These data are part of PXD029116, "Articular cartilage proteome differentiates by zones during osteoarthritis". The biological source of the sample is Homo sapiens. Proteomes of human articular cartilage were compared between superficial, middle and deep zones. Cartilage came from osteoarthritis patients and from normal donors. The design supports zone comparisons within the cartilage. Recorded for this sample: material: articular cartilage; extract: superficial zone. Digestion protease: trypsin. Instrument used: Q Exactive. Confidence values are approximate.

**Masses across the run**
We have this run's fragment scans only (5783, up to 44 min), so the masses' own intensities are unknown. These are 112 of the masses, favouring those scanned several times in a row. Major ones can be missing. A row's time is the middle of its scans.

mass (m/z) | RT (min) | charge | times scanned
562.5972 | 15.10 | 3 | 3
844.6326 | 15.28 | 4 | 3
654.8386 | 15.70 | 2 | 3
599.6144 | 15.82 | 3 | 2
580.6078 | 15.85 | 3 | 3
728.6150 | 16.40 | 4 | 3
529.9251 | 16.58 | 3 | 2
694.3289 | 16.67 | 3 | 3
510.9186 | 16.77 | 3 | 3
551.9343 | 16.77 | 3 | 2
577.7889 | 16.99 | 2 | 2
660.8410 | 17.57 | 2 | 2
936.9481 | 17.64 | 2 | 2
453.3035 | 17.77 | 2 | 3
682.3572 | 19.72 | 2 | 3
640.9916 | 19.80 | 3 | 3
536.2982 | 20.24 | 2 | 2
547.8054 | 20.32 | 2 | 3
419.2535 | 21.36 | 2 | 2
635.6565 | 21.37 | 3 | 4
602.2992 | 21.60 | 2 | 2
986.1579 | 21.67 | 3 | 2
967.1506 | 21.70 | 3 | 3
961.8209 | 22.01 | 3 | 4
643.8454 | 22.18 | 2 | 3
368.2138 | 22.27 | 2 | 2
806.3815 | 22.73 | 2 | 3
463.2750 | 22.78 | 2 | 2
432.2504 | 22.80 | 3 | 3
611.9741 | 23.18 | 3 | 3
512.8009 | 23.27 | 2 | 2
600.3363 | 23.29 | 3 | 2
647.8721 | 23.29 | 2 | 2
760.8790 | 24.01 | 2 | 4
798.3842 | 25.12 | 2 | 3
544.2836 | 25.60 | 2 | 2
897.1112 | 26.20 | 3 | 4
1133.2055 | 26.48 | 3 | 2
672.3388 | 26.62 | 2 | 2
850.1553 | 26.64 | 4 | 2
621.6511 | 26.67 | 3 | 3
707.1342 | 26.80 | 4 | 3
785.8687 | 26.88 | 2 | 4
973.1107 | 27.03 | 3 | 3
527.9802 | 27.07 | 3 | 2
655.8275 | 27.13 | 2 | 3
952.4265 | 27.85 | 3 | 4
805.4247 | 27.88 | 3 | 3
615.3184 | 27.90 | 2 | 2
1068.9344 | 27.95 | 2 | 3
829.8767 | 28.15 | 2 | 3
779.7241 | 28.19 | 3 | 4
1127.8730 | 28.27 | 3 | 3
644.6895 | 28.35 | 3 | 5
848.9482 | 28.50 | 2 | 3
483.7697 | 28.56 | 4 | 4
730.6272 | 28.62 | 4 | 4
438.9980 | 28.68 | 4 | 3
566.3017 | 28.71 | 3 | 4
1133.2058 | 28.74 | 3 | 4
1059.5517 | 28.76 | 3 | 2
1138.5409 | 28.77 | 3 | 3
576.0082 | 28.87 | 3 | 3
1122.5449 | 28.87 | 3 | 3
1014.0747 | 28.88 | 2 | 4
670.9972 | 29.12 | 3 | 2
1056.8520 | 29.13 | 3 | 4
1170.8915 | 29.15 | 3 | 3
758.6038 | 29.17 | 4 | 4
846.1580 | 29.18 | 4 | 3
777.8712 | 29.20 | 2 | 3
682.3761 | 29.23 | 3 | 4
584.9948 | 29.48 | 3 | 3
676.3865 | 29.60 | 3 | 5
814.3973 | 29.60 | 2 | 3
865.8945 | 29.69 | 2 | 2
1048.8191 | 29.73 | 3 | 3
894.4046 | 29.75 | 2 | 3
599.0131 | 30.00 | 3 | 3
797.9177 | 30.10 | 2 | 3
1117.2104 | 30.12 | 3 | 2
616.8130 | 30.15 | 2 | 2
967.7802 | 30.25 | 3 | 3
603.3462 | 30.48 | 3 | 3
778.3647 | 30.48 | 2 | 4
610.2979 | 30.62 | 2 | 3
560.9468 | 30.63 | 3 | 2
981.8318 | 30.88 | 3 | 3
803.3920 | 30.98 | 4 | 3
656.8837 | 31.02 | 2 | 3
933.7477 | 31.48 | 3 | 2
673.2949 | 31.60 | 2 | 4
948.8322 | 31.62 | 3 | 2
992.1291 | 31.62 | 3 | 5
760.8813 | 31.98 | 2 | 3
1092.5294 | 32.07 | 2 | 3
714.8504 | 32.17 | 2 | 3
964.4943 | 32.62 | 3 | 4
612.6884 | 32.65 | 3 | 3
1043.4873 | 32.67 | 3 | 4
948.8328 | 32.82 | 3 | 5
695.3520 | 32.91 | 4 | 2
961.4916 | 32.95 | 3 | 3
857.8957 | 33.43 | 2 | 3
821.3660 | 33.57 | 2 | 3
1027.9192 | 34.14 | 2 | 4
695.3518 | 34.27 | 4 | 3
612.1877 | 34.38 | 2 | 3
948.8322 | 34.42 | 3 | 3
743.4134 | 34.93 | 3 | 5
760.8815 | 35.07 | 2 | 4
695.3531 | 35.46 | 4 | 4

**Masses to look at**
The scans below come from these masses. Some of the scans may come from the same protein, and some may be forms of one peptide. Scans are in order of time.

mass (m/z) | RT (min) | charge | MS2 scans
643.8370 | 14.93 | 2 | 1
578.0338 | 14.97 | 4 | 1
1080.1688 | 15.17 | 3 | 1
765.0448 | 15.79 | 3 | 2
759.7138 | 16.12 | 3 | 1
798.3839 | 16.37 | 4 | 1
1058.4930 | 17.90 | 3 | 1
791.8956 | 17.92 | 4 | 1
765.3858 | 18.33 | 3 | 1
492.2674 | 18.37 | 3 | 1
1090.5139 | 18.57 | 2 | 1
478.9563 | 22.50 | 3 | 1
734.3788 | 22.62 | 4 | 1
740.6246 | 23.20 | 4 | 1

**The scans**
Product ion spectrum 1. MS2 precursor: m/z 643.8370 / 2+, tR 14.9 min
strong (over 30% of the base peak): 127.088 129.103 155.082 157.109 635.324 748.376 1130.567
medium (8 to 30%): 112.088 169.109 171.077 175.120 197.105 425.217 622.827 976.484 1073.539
Annotated peaks:
y1 +R 175.120
y10 976.484
y11 +P 1073.539
y12 +G 1130.567
b8 748.376
y1-H2O 157.109
y4-NH3 425.217
b2-NH3 197.105
precursor-NH3++ 635.324
internal-GP-CO 127.088
internal-GP 155.082
internal-P[Oxidation]G 171.077
imm(R-NH3) 112.088
Shortlist:
1) RGPP[Oxidation]GPP[Oxidation]GPP[Oxidation]GPR | 0.30
2) something unlisted | 0.70

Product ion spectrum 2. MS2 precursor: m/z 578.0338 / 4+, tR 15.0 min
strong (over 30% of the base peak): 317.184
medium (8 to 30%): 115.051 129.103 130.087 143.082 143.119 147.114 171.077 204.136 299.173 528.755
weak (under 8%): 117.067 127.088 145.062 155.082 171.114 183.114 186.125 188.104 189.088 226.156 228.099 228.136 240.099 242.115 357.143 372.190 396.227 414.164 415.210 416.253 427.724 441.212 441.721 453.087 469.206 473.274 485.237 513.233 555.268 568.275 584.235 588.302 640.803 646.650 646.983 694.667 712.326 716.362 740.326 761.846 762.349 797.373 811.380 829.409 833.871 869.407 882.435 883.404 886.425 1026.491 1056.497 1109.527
Annotated peaks:
y1 +K 147.114
y2 +G 204.136
y3 +P[Oxidation] 317.184
y4 +V 416.253
y5 +G 473.274
y6 +D 588.302
y8 +GA 716.362
y9 +P[Oxidation] 829.409
y9++ 415.210
y10 +G 886.425
y12 +P[Oxidation]G 1056.497
y12++ 528.755
y21+++ 646.650
y23+++ +GS 694.667
b2 +GG 115.051
b3 +L 228.136
b5 +GS 372.190
b6 +P[Oxidation] 485.237
y1-H2O 129.103
y1-NH3 130.087
y2-H2O 186.125
y3-H2O 299.173
y10-NH3 869.407
internal-GS-CO 117.067
internal-GP-CO 127.088
internal-P[Oxidation]G-CO 143.082
internal-GL-CO 143.119
internal-GS 145.062
internal-GP 155.082
internal-P[Oxidation]G 171.077
internal-GL 171.114
internal-PK 226.156
internal-P[Oxidation]GG 228.099
internal-P[Oxidation]GA 242.115
internal-GEP[Oxidation]G 357.143
internal-P[Oxidation]GPK 396.227
internal-P[Oxidation]GADG 414.164
internal-P[Oxidation]GGP[Oxidation]GA 469.206
internal-P[Oxidation]GADGV 513.233
internal-P[Oxidation]GPKGD 568.275
Shortlist:
1) GGLGSP[Oxidation]GPKGDKGEP[Oxidation]GGP[Oxidation]GADGVP[Oxidation]GK | 0.65
2) something unlisted | 0.35

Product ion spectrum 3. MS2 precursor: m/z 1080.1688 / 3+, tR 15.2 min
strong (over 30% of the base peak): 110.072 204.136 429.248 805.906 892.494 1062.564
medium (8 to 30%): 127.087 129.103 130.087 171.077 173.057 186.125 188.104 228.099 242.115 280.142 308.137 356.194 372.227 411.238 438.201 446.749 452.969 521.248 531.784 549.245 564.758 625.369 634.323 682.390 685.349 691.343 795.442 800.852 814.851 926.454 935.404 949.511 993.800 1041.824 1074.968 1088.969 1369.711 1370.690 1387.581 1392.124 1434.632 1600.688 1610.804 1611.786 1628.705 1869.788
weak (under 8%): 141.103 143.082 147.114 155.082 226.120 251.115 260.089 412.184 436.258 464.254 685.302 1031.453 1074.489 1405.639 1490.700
Annotated peaks:
y1 +K 147.114
y2 +G 204.136
y4 +PA 372.227
y5 +G 429.248
y7 +PV 625.369
y8 +G 682.390
y9 +P[Oxidation] 795.442
y10 +P 892.494
y10++ 446.749
y11 +G 949.511
y12 +P[Oxidation] 1062.564
y12++ 531.784
y15 +P[Oxidation]GH 1369.711
y15++ 685.349
y18 +P[Oxidation]GA 1610.804
y18++ 805.906
y21++ +P[Oxidation]GA 926.454
y33+++ 993.800
y35+++ +GS 1041.824
b2 +DG 173.057
b3 +S 260.089
b7++ 308.137
b15 1387.581
b18 +P[Oxidation]GA 1628.705
b18++ 814.851
b21 +P[Oxidation]GA 1869.788
b21++ 935.404
b24++ +P[Oxidation]GH 1088.969
b31++ 1405.639
y1-H2O 129.103
y1-NH3 130.087
y2-H2O 186.125
b15-H2O++ 685.302
precursor-NH3+++ 1074.489
internal-GP-CO 127.087
internal-P[Oxidation]G-CO 143.082
internal-GP 155.082
internal-P[Oxidation]G 171.077
internal-GPA 226.120
internal-P[Oxidation]GG 228.099
internal-P[Oxidation]GA 242.115
internal-HP[Oxidation] 251.115
internal-P[Oxidation]GGK 356.194
internal-P[Oxidation]GAP[Oxidation]G 412.184
internal-P[Oxidation]GPP[Oxidation]G 438.201
internal-PP[Oxidation]GPV 464.254
internal-P[Oxidation]GAP[Oxidation]GH 549.245
imm(H) 110.072
Shortlist:
1) DGSP[Oxidation]GGKGDRGENGSP[Oxidation]GAP[Oxidation]GAP[Oxidation]GHP[Oxidation]GPP[Oxidation]GPVGPAGK | 0.30
2) something unlisted | 0.70

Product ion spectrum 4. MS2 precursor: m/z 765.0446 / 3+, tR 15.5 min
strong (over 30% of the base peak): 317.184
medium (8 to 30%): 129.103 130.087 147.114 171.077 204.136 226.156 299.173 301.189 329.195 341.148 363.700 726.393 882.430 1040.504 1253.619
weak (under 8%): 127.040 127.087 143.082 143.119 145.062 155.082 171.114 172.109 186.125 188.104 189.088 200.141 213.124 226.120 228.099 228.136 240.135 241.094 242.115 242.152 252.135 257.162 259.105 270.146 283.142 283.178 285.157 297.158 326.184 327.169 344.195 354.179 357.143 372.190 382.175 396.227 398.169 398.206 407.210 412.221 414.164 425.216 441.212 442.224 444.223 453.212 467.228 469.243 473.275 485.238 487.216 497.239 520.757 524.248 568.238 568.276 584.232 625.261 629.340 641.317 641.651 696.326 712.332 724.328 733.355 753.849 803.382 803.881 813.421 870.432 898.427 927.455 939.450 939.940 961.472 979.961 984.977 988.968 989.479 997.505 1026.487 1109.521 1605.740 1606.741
Annotated peaks:
y1 +K 147.114
y2 +G 204.136
y3 +P[Oxidation] 317.184
y5 +GV 473.275
y9 813.421
y9++ 407.210
y10 +G 870.432
y11 +G 927.455
y12 +P[Oxidation] 1040.504
y12++ 520.757
y21++ 961.472
b3 +GGL 228.136
b4 +G 285.157
b5 +S 372.190
b6 +P[Oxidation] 485.238
b11 939.450
b14 +KGE 1253.619
b23++ 988.968
y1-H2O 129.103
y1-NH3 130.087
y2-H2O 186.125
y3-H2O 299.173
y9-H2O++ 398.206
b5-H2O 354.179
b6-H2O 467.228
b7-H2O 524.248
b23-H2O++ 979.961
a3 200.141
a4 257.162
a5 344.195
internal-PGA 226.120
internal-P[Oxidation]GG 228.099
internal-GVP[Oxidation] 270.146
internal-GPGA 283.142
internal-GPK 283.178
internal-GVP[Oxidation]G 327.169
internal-PGAD 341.148
internal-GEP[Oxidation]G 357.143
internal-P[Oxidation]GGPG 382.175
internal-P[Oxidation]GPK 396.227
internal-PGADG 398.169
internal-P[Oxidation]GGPGA 453.212
internal-PGADGV 497.239
internal-P[Oxidation]GPKGD 568.276
Shortlist:
1) GGLGSP[Oxidation]GPKGDKGEP[Oxidation]GGPGADGVP[Oxidation]GK | 0.75
2) something unlisted | 0.25

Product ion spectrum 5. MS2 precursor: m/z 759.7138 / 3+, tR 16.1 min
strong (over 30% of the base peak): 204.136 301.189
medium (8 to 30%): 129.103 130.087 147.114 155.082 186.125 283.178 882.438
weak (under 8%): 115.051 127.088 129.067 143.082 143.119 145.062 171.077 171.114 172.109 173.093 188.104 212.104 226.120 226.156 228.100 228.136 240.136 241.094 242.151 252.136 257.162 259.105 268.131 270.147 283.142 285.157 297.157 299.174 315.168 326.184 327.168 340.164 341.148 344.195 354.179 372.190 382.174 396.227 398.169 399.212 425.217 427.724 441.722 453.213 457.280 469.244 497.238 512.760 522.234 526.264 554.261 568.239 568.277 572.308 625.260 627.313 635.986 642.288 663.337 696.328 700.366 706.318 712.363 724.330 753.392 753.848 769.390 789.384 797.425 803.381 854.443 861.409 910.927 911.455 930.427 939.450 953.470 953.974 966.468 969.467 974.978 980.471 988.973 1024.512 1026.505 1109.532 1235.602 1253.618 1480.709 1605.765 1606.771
Annotated peaks:
y1 +K 147.114
y2 +G 204.136
y3 +P 301.189
y5 +GV 457.280
y6 +D 572.308
y8 +GA 700.366
y9 +P 797.425
y9++ 399.212
y10 +G 854.443
y10++ 427.724
y11 +G 911.455
y12 +P[Oxidation] 1024.512
y12++ 512.760
y21++ 953.470
b2 +GG 115.051
b3 +L 228.136
b4 +G 285.157
b5 +S 372.190
b6 +P 469.244
b7 +G 526.264
b11 939.450
b14 +KGE 1253.618
b14++ 627.313
b17 +P[Oxidation]GG 1480.709
b18++ +P 789.384
b21++ +GAD 910.927
b23++ +GV 988.973
y1-H2O 129.103
y1-NH3 130.087
y2-H2O 186.125
y3-H2O 283.178
y13-H2O++ 568.277
b5-H2O 354.179
b14-H2O 1235.602
b22-H2O++ 930.427
a4 257.162
a5 344.195
internal-PG-CO 127.088
internal-GA 129.067
internal-GP[Oxidation]-CO 143.082
internal-GL-CO 143.119
internal-GS 145.062
internal-PG 155.082
internal-GP[Oxidation] 171.077
internal-GL 171.114
internal-GGP 212.104
internal-PGA 226.120
internal-P[Oxidation]GG 228.100
internal-P[Oxidation]K 242.151
internal-PGP[Oxidation] 268.131
internal-GPGA 283.142
internal-KGE-H2O 297.157
internal-GP[Oxidation]K 299.174
internal-KGE 315.168
internal-PGAD 341.148
internal-P[Oxidation]GGPG 382.174
internal-PGP[Oxidation]K 396.227
internal-PGADG 398.169
internal-P[Oxidation]GGPGA 453.213
internal-PGADGV 497.238
y21++ M+1 953.974
Shortlist:
1) GGLGSPGP[Oxidation]KGDKGEP[Oxidation]GGPGADGVPGK | 0.55
2) GGLGSP[Oxidation]GPKGDKGEP[Oxidation]GGPGADGVPGK | 0.15
3) something unlisted | 0.30

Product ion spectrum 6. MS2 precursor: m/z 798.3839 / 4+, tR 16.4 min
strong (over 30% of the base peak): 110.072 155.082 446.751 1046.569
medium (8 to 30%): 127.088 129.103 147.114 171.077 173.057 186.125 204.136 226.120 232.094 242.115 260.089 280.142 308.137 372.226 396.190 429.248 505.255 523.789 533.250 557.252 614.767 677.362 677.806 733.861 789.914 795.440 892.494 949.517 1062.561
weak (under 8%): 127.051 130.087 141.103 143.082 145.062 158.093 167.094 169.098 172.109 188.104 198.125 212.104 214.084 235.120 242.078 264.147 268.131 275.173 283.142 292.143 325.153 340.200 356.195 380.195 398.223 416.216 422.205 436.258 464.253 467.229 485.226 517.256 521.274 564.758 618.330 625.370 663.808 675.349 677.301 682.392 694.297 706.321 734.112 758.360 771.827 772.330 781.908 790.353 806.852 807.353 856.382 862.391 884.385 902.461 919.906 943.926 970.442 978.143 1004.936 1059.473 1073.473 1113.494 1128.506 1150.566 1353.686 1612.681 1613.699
Annotated peaks: none made
Shortlist: no peptide assigned

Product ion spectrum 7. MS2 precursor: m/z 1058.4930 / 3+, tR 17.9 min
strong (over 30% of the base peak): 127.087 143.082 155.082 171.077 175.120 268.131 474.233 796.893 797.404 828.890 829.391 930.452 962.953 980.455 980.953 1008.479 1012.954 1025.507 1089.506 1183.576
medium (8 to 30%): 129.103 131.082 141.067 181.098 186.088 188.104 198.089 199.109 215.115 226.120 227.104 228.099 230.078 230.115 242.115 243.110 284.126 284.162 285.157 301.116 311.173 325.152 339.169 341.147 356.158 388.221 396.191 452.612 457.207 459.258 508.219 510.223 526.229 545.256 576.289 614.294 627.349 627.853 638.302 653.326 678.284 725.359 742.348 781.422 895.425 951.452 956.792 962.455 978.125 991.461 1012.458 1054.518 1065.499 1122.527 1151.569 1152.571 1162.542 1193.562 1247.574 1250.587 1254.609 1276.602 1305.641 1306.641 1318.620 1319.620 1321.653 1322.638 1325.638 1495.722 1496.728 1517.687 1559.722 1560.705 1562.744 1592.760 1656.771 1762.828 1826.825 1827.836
Annotated peaks:
y1 +R 175.120
y3++ +GE 181.098
y4 +P[Oxidation] 474.233
y6 +GM[Oxidation] 678.284
y10 1089.506
y10++ 545.256
y12 +GT 1247.574
y13 +A 1318.620
y16 +P[Oxidation]GA 1559.722
y17 +P 1656.771
y17++ 828.890
y20++ +PP[Oxidation]G 962.455
b3 +GGA 186.088
b4 +G 243.110
b5 +P[Oxidation] 356.158
b7 +P[Oxidation]G 526.229
b14 1122.527
b15 +A 1193.562
b16 +G 1250.587
y4-NH3 457.207
y6-CH4SO 614.294
y7-CH4SO 742.348
y10-CH4SO 1025.507
y12-CH4SO 1183.576
y13-CH4SO 1254.609
y16-CH4SO 1495.722
y17-CH4SO++ 796.893
y20-CH4SO++ 930.452
b7-H2O 508.219
a4 215.115
internal-AGP 226.120
internal-AGT 230.115
internal-AGP[Oxidation] 242.115
internal-P[Oxidation]GP 268.131
internal-GP[Oxidation]P[Oxidation] 284.126
internal-P[Oxidation]GL 284.162
internal-GPP[Oxidation]G 325.152
internal-AGPP[Oxidation] 339.169
internal-GP[Oxidation]P[Oxidation]G 341.147
internal-P[Oxidation]P[Oxidation]GPE 510.223
y17++ M+1 829.391
y20++ M+1 962.953
y13 M+1 1319.620
y16-CH4SO M+1 1496.728
Shortlist:
1) GGAGP[Oxidation]P[Oxidation]GPEGGKGAAGPP[Oxidation]GPP[Oxidation]GAAGTP[Oxidation]GLQGM[Oxidation]P[Oxidation]GER | 0.35
2) something unlisted | 0.65

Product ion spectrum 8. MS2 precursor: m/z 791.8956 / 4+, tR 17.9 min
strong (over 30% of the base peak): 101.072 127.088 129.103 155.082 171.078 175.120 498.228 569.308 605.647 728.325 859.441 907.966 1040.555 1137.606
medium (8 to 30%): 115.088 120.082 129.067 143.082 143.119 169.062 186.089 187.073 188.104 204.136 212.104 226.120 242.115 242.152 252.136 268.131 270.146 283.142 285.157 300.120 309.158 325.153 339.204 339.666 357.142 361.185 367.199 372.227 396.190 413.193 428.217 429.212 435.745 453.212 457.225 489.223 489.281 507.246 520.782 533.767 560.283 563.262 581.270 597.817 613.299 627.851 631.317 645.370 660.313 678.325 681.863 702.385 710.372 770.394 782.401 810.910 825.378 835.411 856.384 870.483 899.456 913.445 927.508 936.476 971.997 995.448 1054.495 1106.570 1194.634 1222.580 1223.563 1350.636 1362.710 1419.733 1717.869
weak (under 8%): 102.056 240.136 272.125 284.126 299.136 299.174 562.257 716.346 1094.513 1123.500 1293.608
Annotated peaks:
y1 +R 175.120
y3 +GE 361.185
y4 +K 489.281
y6 +GV 645.370
y8 +PQ 870.483
y8++ 435.745
y9 +G 927.508
y10 +P[Oxidation] 1040.555
y10++ 520.782
y11 +P 1137.606
y11++ 569.308
y12 +G 1194.634
y12++ 597.817
y14 +PA 1362.710
y14++ 681.863
y15 +G 1419.733
y15++ 710.372
y17++ +GS 782.401
y18++ +G 810.910
y19 +P 1717.869
y19++ 859.441
y20++ +P 907.966
y20+++ 605.647
y21++ +G 936.476
y22++ +A 971.997
y25++ +P[Oxidation]GV 1106.570
y26+++ +P 770.394
b2 +GA 129.067
b3 +P[Oxidation] 242.115
b4 +G 299.136
b7 +EKG 613.299
b10 +EGG 856.384
b13 +PP[Oxidation]G 1123.500
b13++ 562.257
b14 +V 1222.580
b15 +A 1293.608
b16 +G 1350.636
y20-NH3++ 899.456
b26-NH3++ 1054.495
a2 101.072
internal-GP-CO 127.088
internal-P[Oxidation]G-CO 143.082
internal-GP 155.082
internal-GE-H2O 169.062
internal-P[Oxidation]G 171.078
internal-QG 186.089
internal-GE 187.073
internal-GGP 212.104
internal-PQ 226.120
internal-GPP 252.136
internal-GPP[Oxidation] 268.131
internal-P[Oxidation]GV 270.146
internal-GPQ 283.142
internal-QGV 285.157
internal-P[Oxidation]GE 300.120
internal-GPPG 309.158
internal-GGPP[Oxidation] 325.153
internal-PP[Oxidation]GV 367.199
internal-P[Oxidation]GPQ 396.190
internal-P[Oxidation]GEK 428.217
internal-P[Oxidation]GPQG 453.212
imm(E) 102.056
Shortlist:
1) GAP[Oxidation]GEKGEGGPP[Oxidation]GVAGPPGGSGPAGPP[Oxidation]GPQGVKGER | 0.70
2) something unlisted | 0.30

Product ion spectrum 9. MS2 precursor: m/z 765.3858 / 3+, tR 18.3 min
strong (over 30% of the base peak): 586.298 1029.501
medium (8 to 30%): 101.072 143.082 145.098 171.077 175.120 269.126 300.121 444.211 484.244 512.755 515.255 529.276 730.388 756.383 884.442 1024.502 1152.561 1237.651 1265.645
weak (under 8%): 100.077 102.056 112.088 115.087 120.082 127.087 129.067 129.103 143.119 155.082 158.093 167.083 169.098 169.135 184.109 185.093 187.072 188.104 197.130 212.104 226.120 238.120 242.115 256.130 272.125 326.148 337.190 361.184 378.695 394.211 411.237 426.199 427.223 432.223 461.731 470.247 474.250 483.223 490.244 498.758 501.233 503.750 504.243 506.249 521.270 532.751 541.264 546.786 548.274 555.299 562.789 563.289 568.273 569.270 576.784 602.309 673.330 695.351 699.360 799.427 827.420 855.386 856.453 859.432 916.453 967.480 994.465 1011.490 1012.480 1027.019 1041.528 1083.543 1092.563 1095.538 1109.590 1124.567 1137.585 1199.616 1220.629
Annotated peaks: none made
Shortlist: not identified

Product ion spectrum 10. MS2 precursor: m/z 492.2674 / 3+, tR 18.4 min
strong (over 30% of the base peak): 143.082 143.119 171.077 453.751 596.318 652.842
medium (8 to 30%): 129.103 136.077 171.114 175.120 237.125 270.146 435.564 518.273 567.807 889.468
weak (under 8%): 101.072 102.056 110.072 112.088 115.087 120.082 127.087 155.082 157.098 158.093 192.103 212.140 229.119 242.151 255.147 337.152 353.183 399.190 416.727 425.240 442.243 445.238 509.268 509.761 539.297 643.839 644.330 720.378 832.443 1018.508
Annotated peaks:
y1 +R 175.120
y4 +P[Oxidation]GP 442.243
y5 +P 539.297
y6 +G 596.318
y8++ +PR 425.240
y9++ +G 453.751
y10++ +E 518.273
y11++ +V 567.807
y13++ +P[Oxidation]G 652.842
y13+++ 435.564
b2 +GL 171.114
y1-NH3 158.093
y2-NH3 255.147
y8-NH3 832.443
y8-NH3++ 416.727
y9-NH3 889.468
y9-NH3++ 445.238
y10-NH3 1018.508
y10-H2O++ 509.268
y10-NH3++ 509.761
y13-H2O++ 643.839
y13-NH3++ 644.330
a2 143.119
internal-GP-CO 127.087
internal-GV-CO 129.103
internal-P[Oxidation]G-CO 143.082
internal-GP 155.082
internal-GV 157.098
internal-P[Oxidation]G 171.077
internal-VE 229.119
internal-P[Oxidation]GV 270.146
internal-P[Oxidation]GVE 399.190
imm(E) 102.056
imm(R-NH3) 112.088
Shortlist:
1) GLP[Oxidation]GVEGPRGPP[Oxidation]GPR | 0.70
2) something unlisted | 0.30

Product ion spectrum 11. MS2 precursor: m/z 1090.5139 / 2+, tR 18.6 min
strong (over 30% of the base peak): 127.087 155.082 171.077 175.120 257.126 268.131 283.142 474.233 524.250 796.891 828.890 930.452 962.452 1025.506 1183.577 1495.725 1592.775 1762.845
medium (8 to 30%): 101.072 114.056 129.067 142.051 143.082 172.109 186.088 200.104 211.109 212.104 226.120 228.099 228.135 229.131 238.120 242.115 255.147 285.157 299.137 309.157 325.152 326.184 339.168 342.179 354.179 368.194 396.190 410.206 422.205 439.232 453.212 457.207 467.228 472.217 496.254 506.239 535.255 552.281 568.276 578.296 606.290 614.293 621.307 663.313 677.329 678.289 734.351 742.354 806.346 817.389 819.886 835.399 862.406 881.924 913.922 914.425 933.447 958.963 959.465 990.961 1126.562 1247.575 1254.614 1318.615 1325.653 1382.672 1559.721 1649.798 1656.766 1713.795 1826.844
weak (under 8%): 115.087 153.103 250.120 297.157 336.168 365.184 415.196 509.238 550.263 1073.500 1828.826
Annotated peaks:
y1 +R 175.120
y4 +P[Oxidation]GE 474.233
y6 +GM[Oxidation] 678.289
y7 +Q 806.346
y12 1247.575
y13 +A 1318.615
y16 +P[Oxidation]GA 1559.721
y17 +P 1656.766
y17++ 828.890
y18 +G 1713.795
y19 +P[Oxidation] 1826.844
y19++ 913.922
y20++ +P 962.452
y21++ +G 990.961
b2 +GA 129.067
b3 +A 200.104
b4 +G 257.126
b5 +P 354.179
b6 +P[Oxidation] 467.228
b7 +G 524.250
b8 +P 621.307
b9 +P[Oxidation] 734.351
b11 +GA 862.406
b12 +A 933.447
y4-NH3 457.207
y6-CH4SO 614.293
y7-CH4SO 742.354
y10-CH4SO 1025.506
y11-CH4SO 1126.562
y12-CH4SO 1183.577
y13-CH4SO 1254.614
y14-CH4SO 1325.653
y15-CH4SO 1382.672
y16-CH4SO 1495.725
y17-CH4SO 1592.775
y17-CH4SO++ 796.891
y17-H2O++ 819.886
y18-CH4SO 1649.798
y19-CH4SO 1762.845
y19-CH4SO++ 881.924
y20-CH4SO++ 930.452
y21-CH4SO++ 958.963
b5-H2O 336.168
b7-H2O 506.239
b14-H2O 1073.500
a2 101.072
a3 172.109
a4 229.131
a5 326.184
a6 439.232
a7 496.254
internal-AGP 226.120
internal-P[Oxidation]GA 242.115
internal-GPP[Oxidation] 268.131
internal-AAGP 297.157
internal-GPP[Oxidation]G 325.152
internal-AGPP[Oxidation] 339.168
internal-PP[Oxidation]GP 365.184
internal-PP[Oxidation]GAA 410.206
internal-P[Oxidation]GPP[Oxidation]GA 509.238
internal-PP[Oxidation]GPP[Oxidation]G 535.255
y19++ M+1 914.425
y21-CH4SO++ M+1 959.465
Shortlist:
1) GAAGPP[Oxidation]GPP[Oxidation]GAAGTP[Oxidation]GLQGM[Oxidation]P[Oxidation]GER | 0.75
2) something unlisted | 0.25

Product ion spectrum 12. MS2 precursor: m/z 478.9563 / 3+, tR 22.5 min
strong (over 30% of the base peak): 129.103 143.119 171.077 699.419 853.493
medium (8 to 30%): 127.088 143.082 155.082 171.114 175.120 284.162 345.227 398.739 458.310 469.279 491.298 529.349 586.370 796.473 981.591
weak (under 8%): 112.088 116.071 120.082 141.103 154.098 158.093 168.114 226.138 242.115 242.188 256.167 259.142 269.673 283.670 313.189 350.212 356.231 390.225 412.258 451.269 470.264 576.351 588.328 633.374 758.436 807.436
Annotated peaks:
y1 +R 175.120
y3 +GL 345.227
y4 +L 458.310
y5 +A 529.349
y6 +G 586.370
y7 +P[Oxidation] 699.419
y7++ 350.212
y8 +P 796.473
y8++ 398.739
y9 +G 853.493
y10 +K 981.591
y10++ 491.298
y12++ +GI 576.351
b2 +GL 171.114
b3 +P[Oxidation] 284.162
y1-NH3 158.093
y8-NH3++ 390.225
a2 143.119
a3 256.167
internal-GP-CO 127.088
internal-P[Oxidation]G-CO 143.082
internal-GP 155.082
internal-P[Oxidation]G 171.077
internal-P[Oxidation]GA 242.115
internal-IK 242.188
internal-GIKG 356.231
internal-P[Oxidation]GIK 412.258
internal-P[Oxidation]GIKG 469.279
imm(R-NH3) 112.088
Shortlist:
1) GLP[Oxidation]GIKGPP[Oxidation]GALGLR | 0.90

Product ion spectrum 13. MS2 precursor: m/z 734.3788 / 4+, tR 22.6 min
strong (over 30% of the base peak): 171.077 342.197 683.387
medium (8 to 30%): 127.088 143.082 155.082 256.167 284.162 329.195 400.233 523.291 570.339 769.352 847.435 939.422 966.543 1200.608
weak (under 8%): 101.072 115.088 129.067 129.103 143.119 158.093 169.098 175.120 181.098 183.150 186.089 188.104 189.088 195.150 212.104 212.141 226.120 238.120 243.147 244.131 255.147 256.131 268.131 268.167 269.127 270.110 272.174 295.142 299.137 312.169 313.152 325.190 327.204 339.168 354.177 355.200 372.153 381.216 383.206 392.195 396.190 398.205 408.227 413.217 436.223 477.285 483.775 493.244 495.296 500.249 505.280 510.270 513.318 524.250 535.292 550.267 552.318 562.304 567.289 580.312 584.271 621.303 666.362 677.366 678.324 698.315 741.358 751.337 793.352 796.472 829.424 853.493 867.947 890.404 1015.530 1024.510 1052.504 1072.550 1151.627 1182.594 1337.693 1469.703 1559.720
Annotated peaks:
y1 +R 175.120
y2 +P 272.174
y3 +G 329.195
y4 +A 400.233
y5 +I 513.318
y6 +G 570.339
y7 +P[Oxidation] 683.387
y7++ 342.197
y8 +L 796.472
y9 +G 853.493
y10 +P[Oxidation] 966.543
y10++ 483.775
y13 +GGA 1151.627
y15 +GE 1337.693
y19++ 867.947
b2 +GP 155.082
b3 +T 256.131
b4 +G 313.152
b6 +PI 523.291
b7 +G 580.312
b8 +P 677.366
b10 +P[Oxidation]G 847.435
b12 +PA 1015.530
b13 +G 1072.550
b14 +Q 1200.608
b17 +PGD 1469.703
y1-NH3 158.093
y2-NH3 255.147
y3-NH3 312.169
y4-NH3 383.206
y7-NH3 666.362
b3-H2O 238.120
b4-H2O 295.142
b5-H2O 392.195
b6-H2O 505.280
b7-H2O 562.304
b10-H2O 829.424
b14-H2O 1182.594
a2 127.088
a6 495.296
a7 552.318
internal-AG 129.067
internal-P[Oxidation]G-CO 143.082
internal-PA 169.098
internal-P[Oxidation]G 171.077
internal-GQ 186.089
internal-QP 226.120
internal-DK 244.131
internal-GPP[Oxidation] 268.131
internal-GPI 268.167
internal-PGD 270.110
internal-P[Oxidation]GL 284.162
internal-GGAP[Oxidation] 299.137
internal-GPIG 325.190
internal-P[Oxidation]GPA 339.168
internal-PAGQ 354.177
internal-AP[Oxidation]GL 355.200
internal-IGPP[Oxidation] 381.216
internal-P[Oxidation]GPAG 396.190
internal-PGDK 398.205
internal-PP[Oxidation]GPA 436.223
internal-PP[Oxidation]GPAG 493.244
internal-P[Oxidation]GPAGQ 524.250
internal-PIGPP[Oxidation]G 535.292
internal-PGDKGE 584.271
imm(Q) 101.072
Shortlist:
1) GPTGPIGPP[Oxidation]GPAGQPGDKGEGGAP[Oxidation]GLP[Oxidation]GIAGPR | 0.70
2) something unlisted | 0.30

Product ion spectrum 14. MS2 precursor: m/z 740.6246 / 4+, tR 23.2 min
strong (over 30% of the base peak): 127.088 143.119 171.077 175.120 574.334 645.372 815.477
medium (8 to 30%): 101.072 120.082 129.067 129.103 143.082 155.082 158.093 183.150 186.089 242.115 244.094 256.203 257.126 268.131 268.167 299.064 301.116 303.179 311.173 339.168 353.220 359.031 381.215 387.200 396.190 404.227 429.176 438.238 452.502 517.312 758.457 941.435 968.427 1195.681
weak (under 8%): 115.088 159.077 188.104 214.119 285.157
Annotated peaks:
y1 +R 175.120
y3 +GA 303.179
y4 +T 404.227
y5 +I 517.312
y6 +G 574.334
y7 +A 645.372
y8 +I 758.457
y9 +G 815.477
y13 1195.681
b3 +GDA 244.094
b4 +G 301.116
b5 +Q 429.176
y1-NH3 158.093
y4-NH3 387.200
internal-GP-CO 127.088
internal-AG 129.067
internal-P[Oxidation]G-CO 143.082
internal-GP 155.082
internal-TG 159.077
internal-P[Oxidation]G 171.077
internal-GQ 186.089
internal-QP[Oxidation]-CO 214.119
internal-QP[Oxidation] 242.115
internal-AGQ 257.126
internal-GPP[Oxidation] 268.131
internal-GPL 268.167
internal-PP[Oxidation]GA 339.168
internal-P[Oxidation]GPL 381.215
internal-QGPP[Oxidation] 396.190
internal-P[Oxidation]GPLG 438.238
imm(Q) 101.072
Shortlist:
1) GDAGQP[Oxidation]GEKGSP[Oxidation]GAQGPP[Oxidation]GAP[Oxidation]GPLGIAGITGAR | 0.30
2) something unlisted | 0.70

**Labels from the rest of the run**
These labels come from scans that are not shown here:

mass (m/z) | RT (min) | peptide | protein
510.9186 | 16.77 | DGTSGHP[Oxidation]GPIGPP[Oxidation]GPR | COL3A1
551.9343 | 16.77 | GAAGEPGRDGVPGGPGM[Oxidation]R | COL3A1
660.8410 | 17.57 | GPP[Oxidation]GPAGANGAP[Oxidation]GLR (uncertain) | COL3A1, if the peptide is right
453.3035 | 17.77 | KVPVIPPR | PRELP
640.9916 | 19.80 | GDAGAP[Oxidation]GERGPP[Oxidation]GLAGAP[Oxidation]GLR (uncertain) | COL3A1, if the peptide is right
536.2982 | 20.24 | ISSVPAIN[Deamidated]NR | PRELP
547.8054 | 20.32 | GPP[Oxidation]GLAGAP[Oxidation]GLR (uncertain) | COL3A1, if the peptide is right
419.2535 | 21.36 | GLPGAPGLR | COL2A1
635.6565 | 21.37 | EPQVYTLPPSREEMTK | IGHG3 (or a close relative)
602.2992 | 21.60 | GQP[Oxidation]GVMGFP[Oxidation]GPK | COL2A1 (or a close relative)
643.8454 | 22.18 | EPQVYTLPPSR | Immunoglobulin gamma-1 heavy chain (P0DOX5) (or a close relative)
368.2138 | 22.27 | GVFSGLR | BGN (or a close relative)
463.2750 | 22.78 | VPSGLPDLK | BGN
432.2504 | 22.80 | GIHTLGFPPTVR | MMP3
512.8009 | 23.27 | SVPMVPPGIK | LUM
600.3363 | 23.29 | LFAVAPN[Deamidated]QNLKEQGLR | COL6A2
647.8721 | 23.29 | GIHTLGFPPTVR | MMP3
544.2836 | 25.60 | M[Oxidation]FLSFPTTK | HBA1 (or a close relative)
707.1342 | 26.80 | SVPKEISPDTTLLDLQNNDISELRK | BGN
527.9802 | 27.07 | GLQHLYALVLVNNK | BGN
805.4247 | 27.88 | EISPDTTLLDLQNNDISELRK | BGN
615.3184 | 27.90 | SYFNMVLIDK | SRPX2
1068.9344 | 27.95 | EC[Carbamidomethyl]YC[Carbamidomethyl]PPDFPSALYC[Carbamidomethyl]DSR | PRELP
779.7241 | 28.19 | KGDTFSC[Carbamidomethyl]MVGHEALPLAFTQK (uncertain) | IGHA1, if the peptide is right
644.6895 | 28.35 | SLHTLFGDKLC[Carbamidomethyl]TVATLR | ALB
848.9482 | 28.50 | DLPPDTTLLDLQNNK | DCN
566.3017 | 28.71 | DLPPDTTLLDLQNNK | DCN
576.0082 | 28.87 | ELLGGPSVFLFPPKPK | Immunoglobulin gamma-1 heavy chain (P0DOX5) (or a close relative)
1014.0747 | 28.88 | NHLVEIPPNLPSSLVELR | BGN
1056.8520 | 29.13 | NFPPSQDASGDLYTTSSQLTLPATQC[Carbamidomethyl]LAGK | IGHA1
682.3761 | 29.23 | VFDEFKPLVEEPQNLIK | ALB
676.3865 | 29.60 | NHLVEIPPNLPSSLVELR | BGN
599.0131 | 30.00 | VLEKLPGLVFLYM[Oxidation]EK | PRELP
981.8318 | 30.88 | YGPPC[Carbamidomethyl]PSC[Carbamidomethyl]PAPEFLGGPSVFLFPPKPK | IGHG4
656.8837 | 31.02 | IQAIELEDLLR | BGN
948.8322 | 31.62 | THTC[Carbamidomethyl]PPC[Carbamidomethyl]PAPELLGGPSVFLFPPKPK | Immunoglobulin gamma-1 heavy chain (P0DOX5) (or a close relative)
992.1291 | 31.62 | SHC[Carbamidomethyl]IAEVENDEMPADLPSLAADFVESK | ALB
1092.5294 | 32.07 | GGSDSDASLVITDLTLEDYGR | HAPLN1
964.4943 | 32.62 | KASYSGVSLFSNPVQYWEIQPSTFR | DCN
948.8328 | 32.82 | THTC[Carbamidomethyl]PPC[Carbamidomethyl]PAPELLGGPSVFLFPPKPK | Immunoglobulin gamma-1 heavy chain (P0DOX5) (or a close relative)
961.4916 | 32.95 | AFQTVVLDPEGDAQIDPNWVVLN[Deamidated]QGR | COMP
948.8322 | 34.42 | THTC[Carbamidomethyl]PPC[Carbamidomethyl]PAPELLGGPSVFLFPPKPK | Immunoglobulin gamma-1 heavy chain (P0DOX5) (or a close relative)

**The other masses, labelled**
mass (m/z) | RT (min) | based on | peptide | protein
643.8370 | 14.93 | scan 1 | RGPP[Oxidation]GPP[Oxidation]GPP[Oxidation]GPR (only a guess) | COL9A1 (or a close relative), if the peptide is right
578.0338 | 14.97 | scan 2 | GGLGSP[Oxidation]GPKGDKGEP[Oxidation]GGP[Oxidation]GADGVP[Oxidation]GK (uncertain) | COL3A1, if the peptide is right
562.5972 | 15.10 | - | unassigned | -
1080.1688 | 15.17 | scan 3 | DGSP[Oxidation]GGKGDRGENGSP[Oxidation]GAP[Oxidation]GAP[Oxidation]GHP[Oxidation]GPP[Oxidation]GPVGPAGK (only a guess) | COL3A1, if the peptide is right
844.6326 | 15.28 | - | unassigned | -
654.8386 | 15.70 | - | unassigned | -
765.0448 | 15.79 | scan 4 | GGLGSP[Oxidation]GPKGDKGEP[Oxidation]GGPGADGVP[Oxidation]GK (uncertain) | COL3A1, if the peptide is right
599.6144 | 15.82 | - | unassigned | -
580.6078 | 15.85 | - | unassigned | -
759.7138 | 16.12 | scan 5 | GGLGSPGP[Oxidation]KGDKGEP[Oxidation]GGPGADGVPGK (uncertain) | COL3A1, if the peptide is right
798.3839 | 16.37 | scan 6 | unassigned | -
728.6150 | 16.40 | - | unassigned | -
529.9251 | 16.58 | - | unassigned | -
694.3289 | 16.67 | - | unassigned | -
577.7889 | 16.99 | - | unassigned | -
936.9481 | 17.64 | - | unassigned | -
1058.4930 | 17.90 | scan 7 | GGAGP[Oxidation]P[Oxidation]GPEGGKGAAGPP[Oxidation]GPP[Oxidation]GAAGTP[Oxidation]GLQGM[Oxidation]P[Oxidation]GER (only a guess) | COL3A1, if the peptide is right
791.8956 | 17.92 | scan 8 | GAP[Oxidation]GEKGEGGPP[Oxidation]GVAGPPGGSGPAGPP[Oxidation]GPQGVKGER (uncertain) | COL3A1, if the peptide is right
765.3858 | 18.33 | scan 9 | unassigned | -
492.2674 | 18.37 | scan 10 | GLP[Oxidation]GVEGPRGPP[Oxidation]GPR (uncertain) | COL9A1, if the peptide is right
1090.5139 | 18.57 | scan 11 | GAAGPP[Oxidation]GPP[Oxidation]GAAGTP[Oxidation]GLQGM[Oxidation]P[Oxidation]GER (uncertain) | COL3A1, if the peptide is right
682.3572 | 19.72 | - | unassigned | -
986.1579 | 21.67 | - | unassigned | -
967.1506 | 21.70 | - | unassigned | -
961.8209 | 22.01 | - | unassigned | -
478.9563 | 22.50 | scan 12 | GLP[Oxidation]GIKGPP[Oxidation]GALGLR | COL9A1
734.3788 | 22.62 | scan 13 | GPTGPIGPP[Oxidation]GPAGQPGDKGEGGAP[Oxidation]GLP[Oxidation]GIAGPR (uncertain) | COL3A1, if the peptide is right
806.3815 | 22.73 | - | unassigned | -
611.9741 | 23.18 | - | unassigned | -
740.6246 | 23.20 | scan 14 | GDAGQP[Oxidation]GEKGSP[Oxidation]GAQGPP[Oxidation]GAP[Oxidation]GPLGIAGITGAR (only a guess) | COL3A1, if the peptide is right
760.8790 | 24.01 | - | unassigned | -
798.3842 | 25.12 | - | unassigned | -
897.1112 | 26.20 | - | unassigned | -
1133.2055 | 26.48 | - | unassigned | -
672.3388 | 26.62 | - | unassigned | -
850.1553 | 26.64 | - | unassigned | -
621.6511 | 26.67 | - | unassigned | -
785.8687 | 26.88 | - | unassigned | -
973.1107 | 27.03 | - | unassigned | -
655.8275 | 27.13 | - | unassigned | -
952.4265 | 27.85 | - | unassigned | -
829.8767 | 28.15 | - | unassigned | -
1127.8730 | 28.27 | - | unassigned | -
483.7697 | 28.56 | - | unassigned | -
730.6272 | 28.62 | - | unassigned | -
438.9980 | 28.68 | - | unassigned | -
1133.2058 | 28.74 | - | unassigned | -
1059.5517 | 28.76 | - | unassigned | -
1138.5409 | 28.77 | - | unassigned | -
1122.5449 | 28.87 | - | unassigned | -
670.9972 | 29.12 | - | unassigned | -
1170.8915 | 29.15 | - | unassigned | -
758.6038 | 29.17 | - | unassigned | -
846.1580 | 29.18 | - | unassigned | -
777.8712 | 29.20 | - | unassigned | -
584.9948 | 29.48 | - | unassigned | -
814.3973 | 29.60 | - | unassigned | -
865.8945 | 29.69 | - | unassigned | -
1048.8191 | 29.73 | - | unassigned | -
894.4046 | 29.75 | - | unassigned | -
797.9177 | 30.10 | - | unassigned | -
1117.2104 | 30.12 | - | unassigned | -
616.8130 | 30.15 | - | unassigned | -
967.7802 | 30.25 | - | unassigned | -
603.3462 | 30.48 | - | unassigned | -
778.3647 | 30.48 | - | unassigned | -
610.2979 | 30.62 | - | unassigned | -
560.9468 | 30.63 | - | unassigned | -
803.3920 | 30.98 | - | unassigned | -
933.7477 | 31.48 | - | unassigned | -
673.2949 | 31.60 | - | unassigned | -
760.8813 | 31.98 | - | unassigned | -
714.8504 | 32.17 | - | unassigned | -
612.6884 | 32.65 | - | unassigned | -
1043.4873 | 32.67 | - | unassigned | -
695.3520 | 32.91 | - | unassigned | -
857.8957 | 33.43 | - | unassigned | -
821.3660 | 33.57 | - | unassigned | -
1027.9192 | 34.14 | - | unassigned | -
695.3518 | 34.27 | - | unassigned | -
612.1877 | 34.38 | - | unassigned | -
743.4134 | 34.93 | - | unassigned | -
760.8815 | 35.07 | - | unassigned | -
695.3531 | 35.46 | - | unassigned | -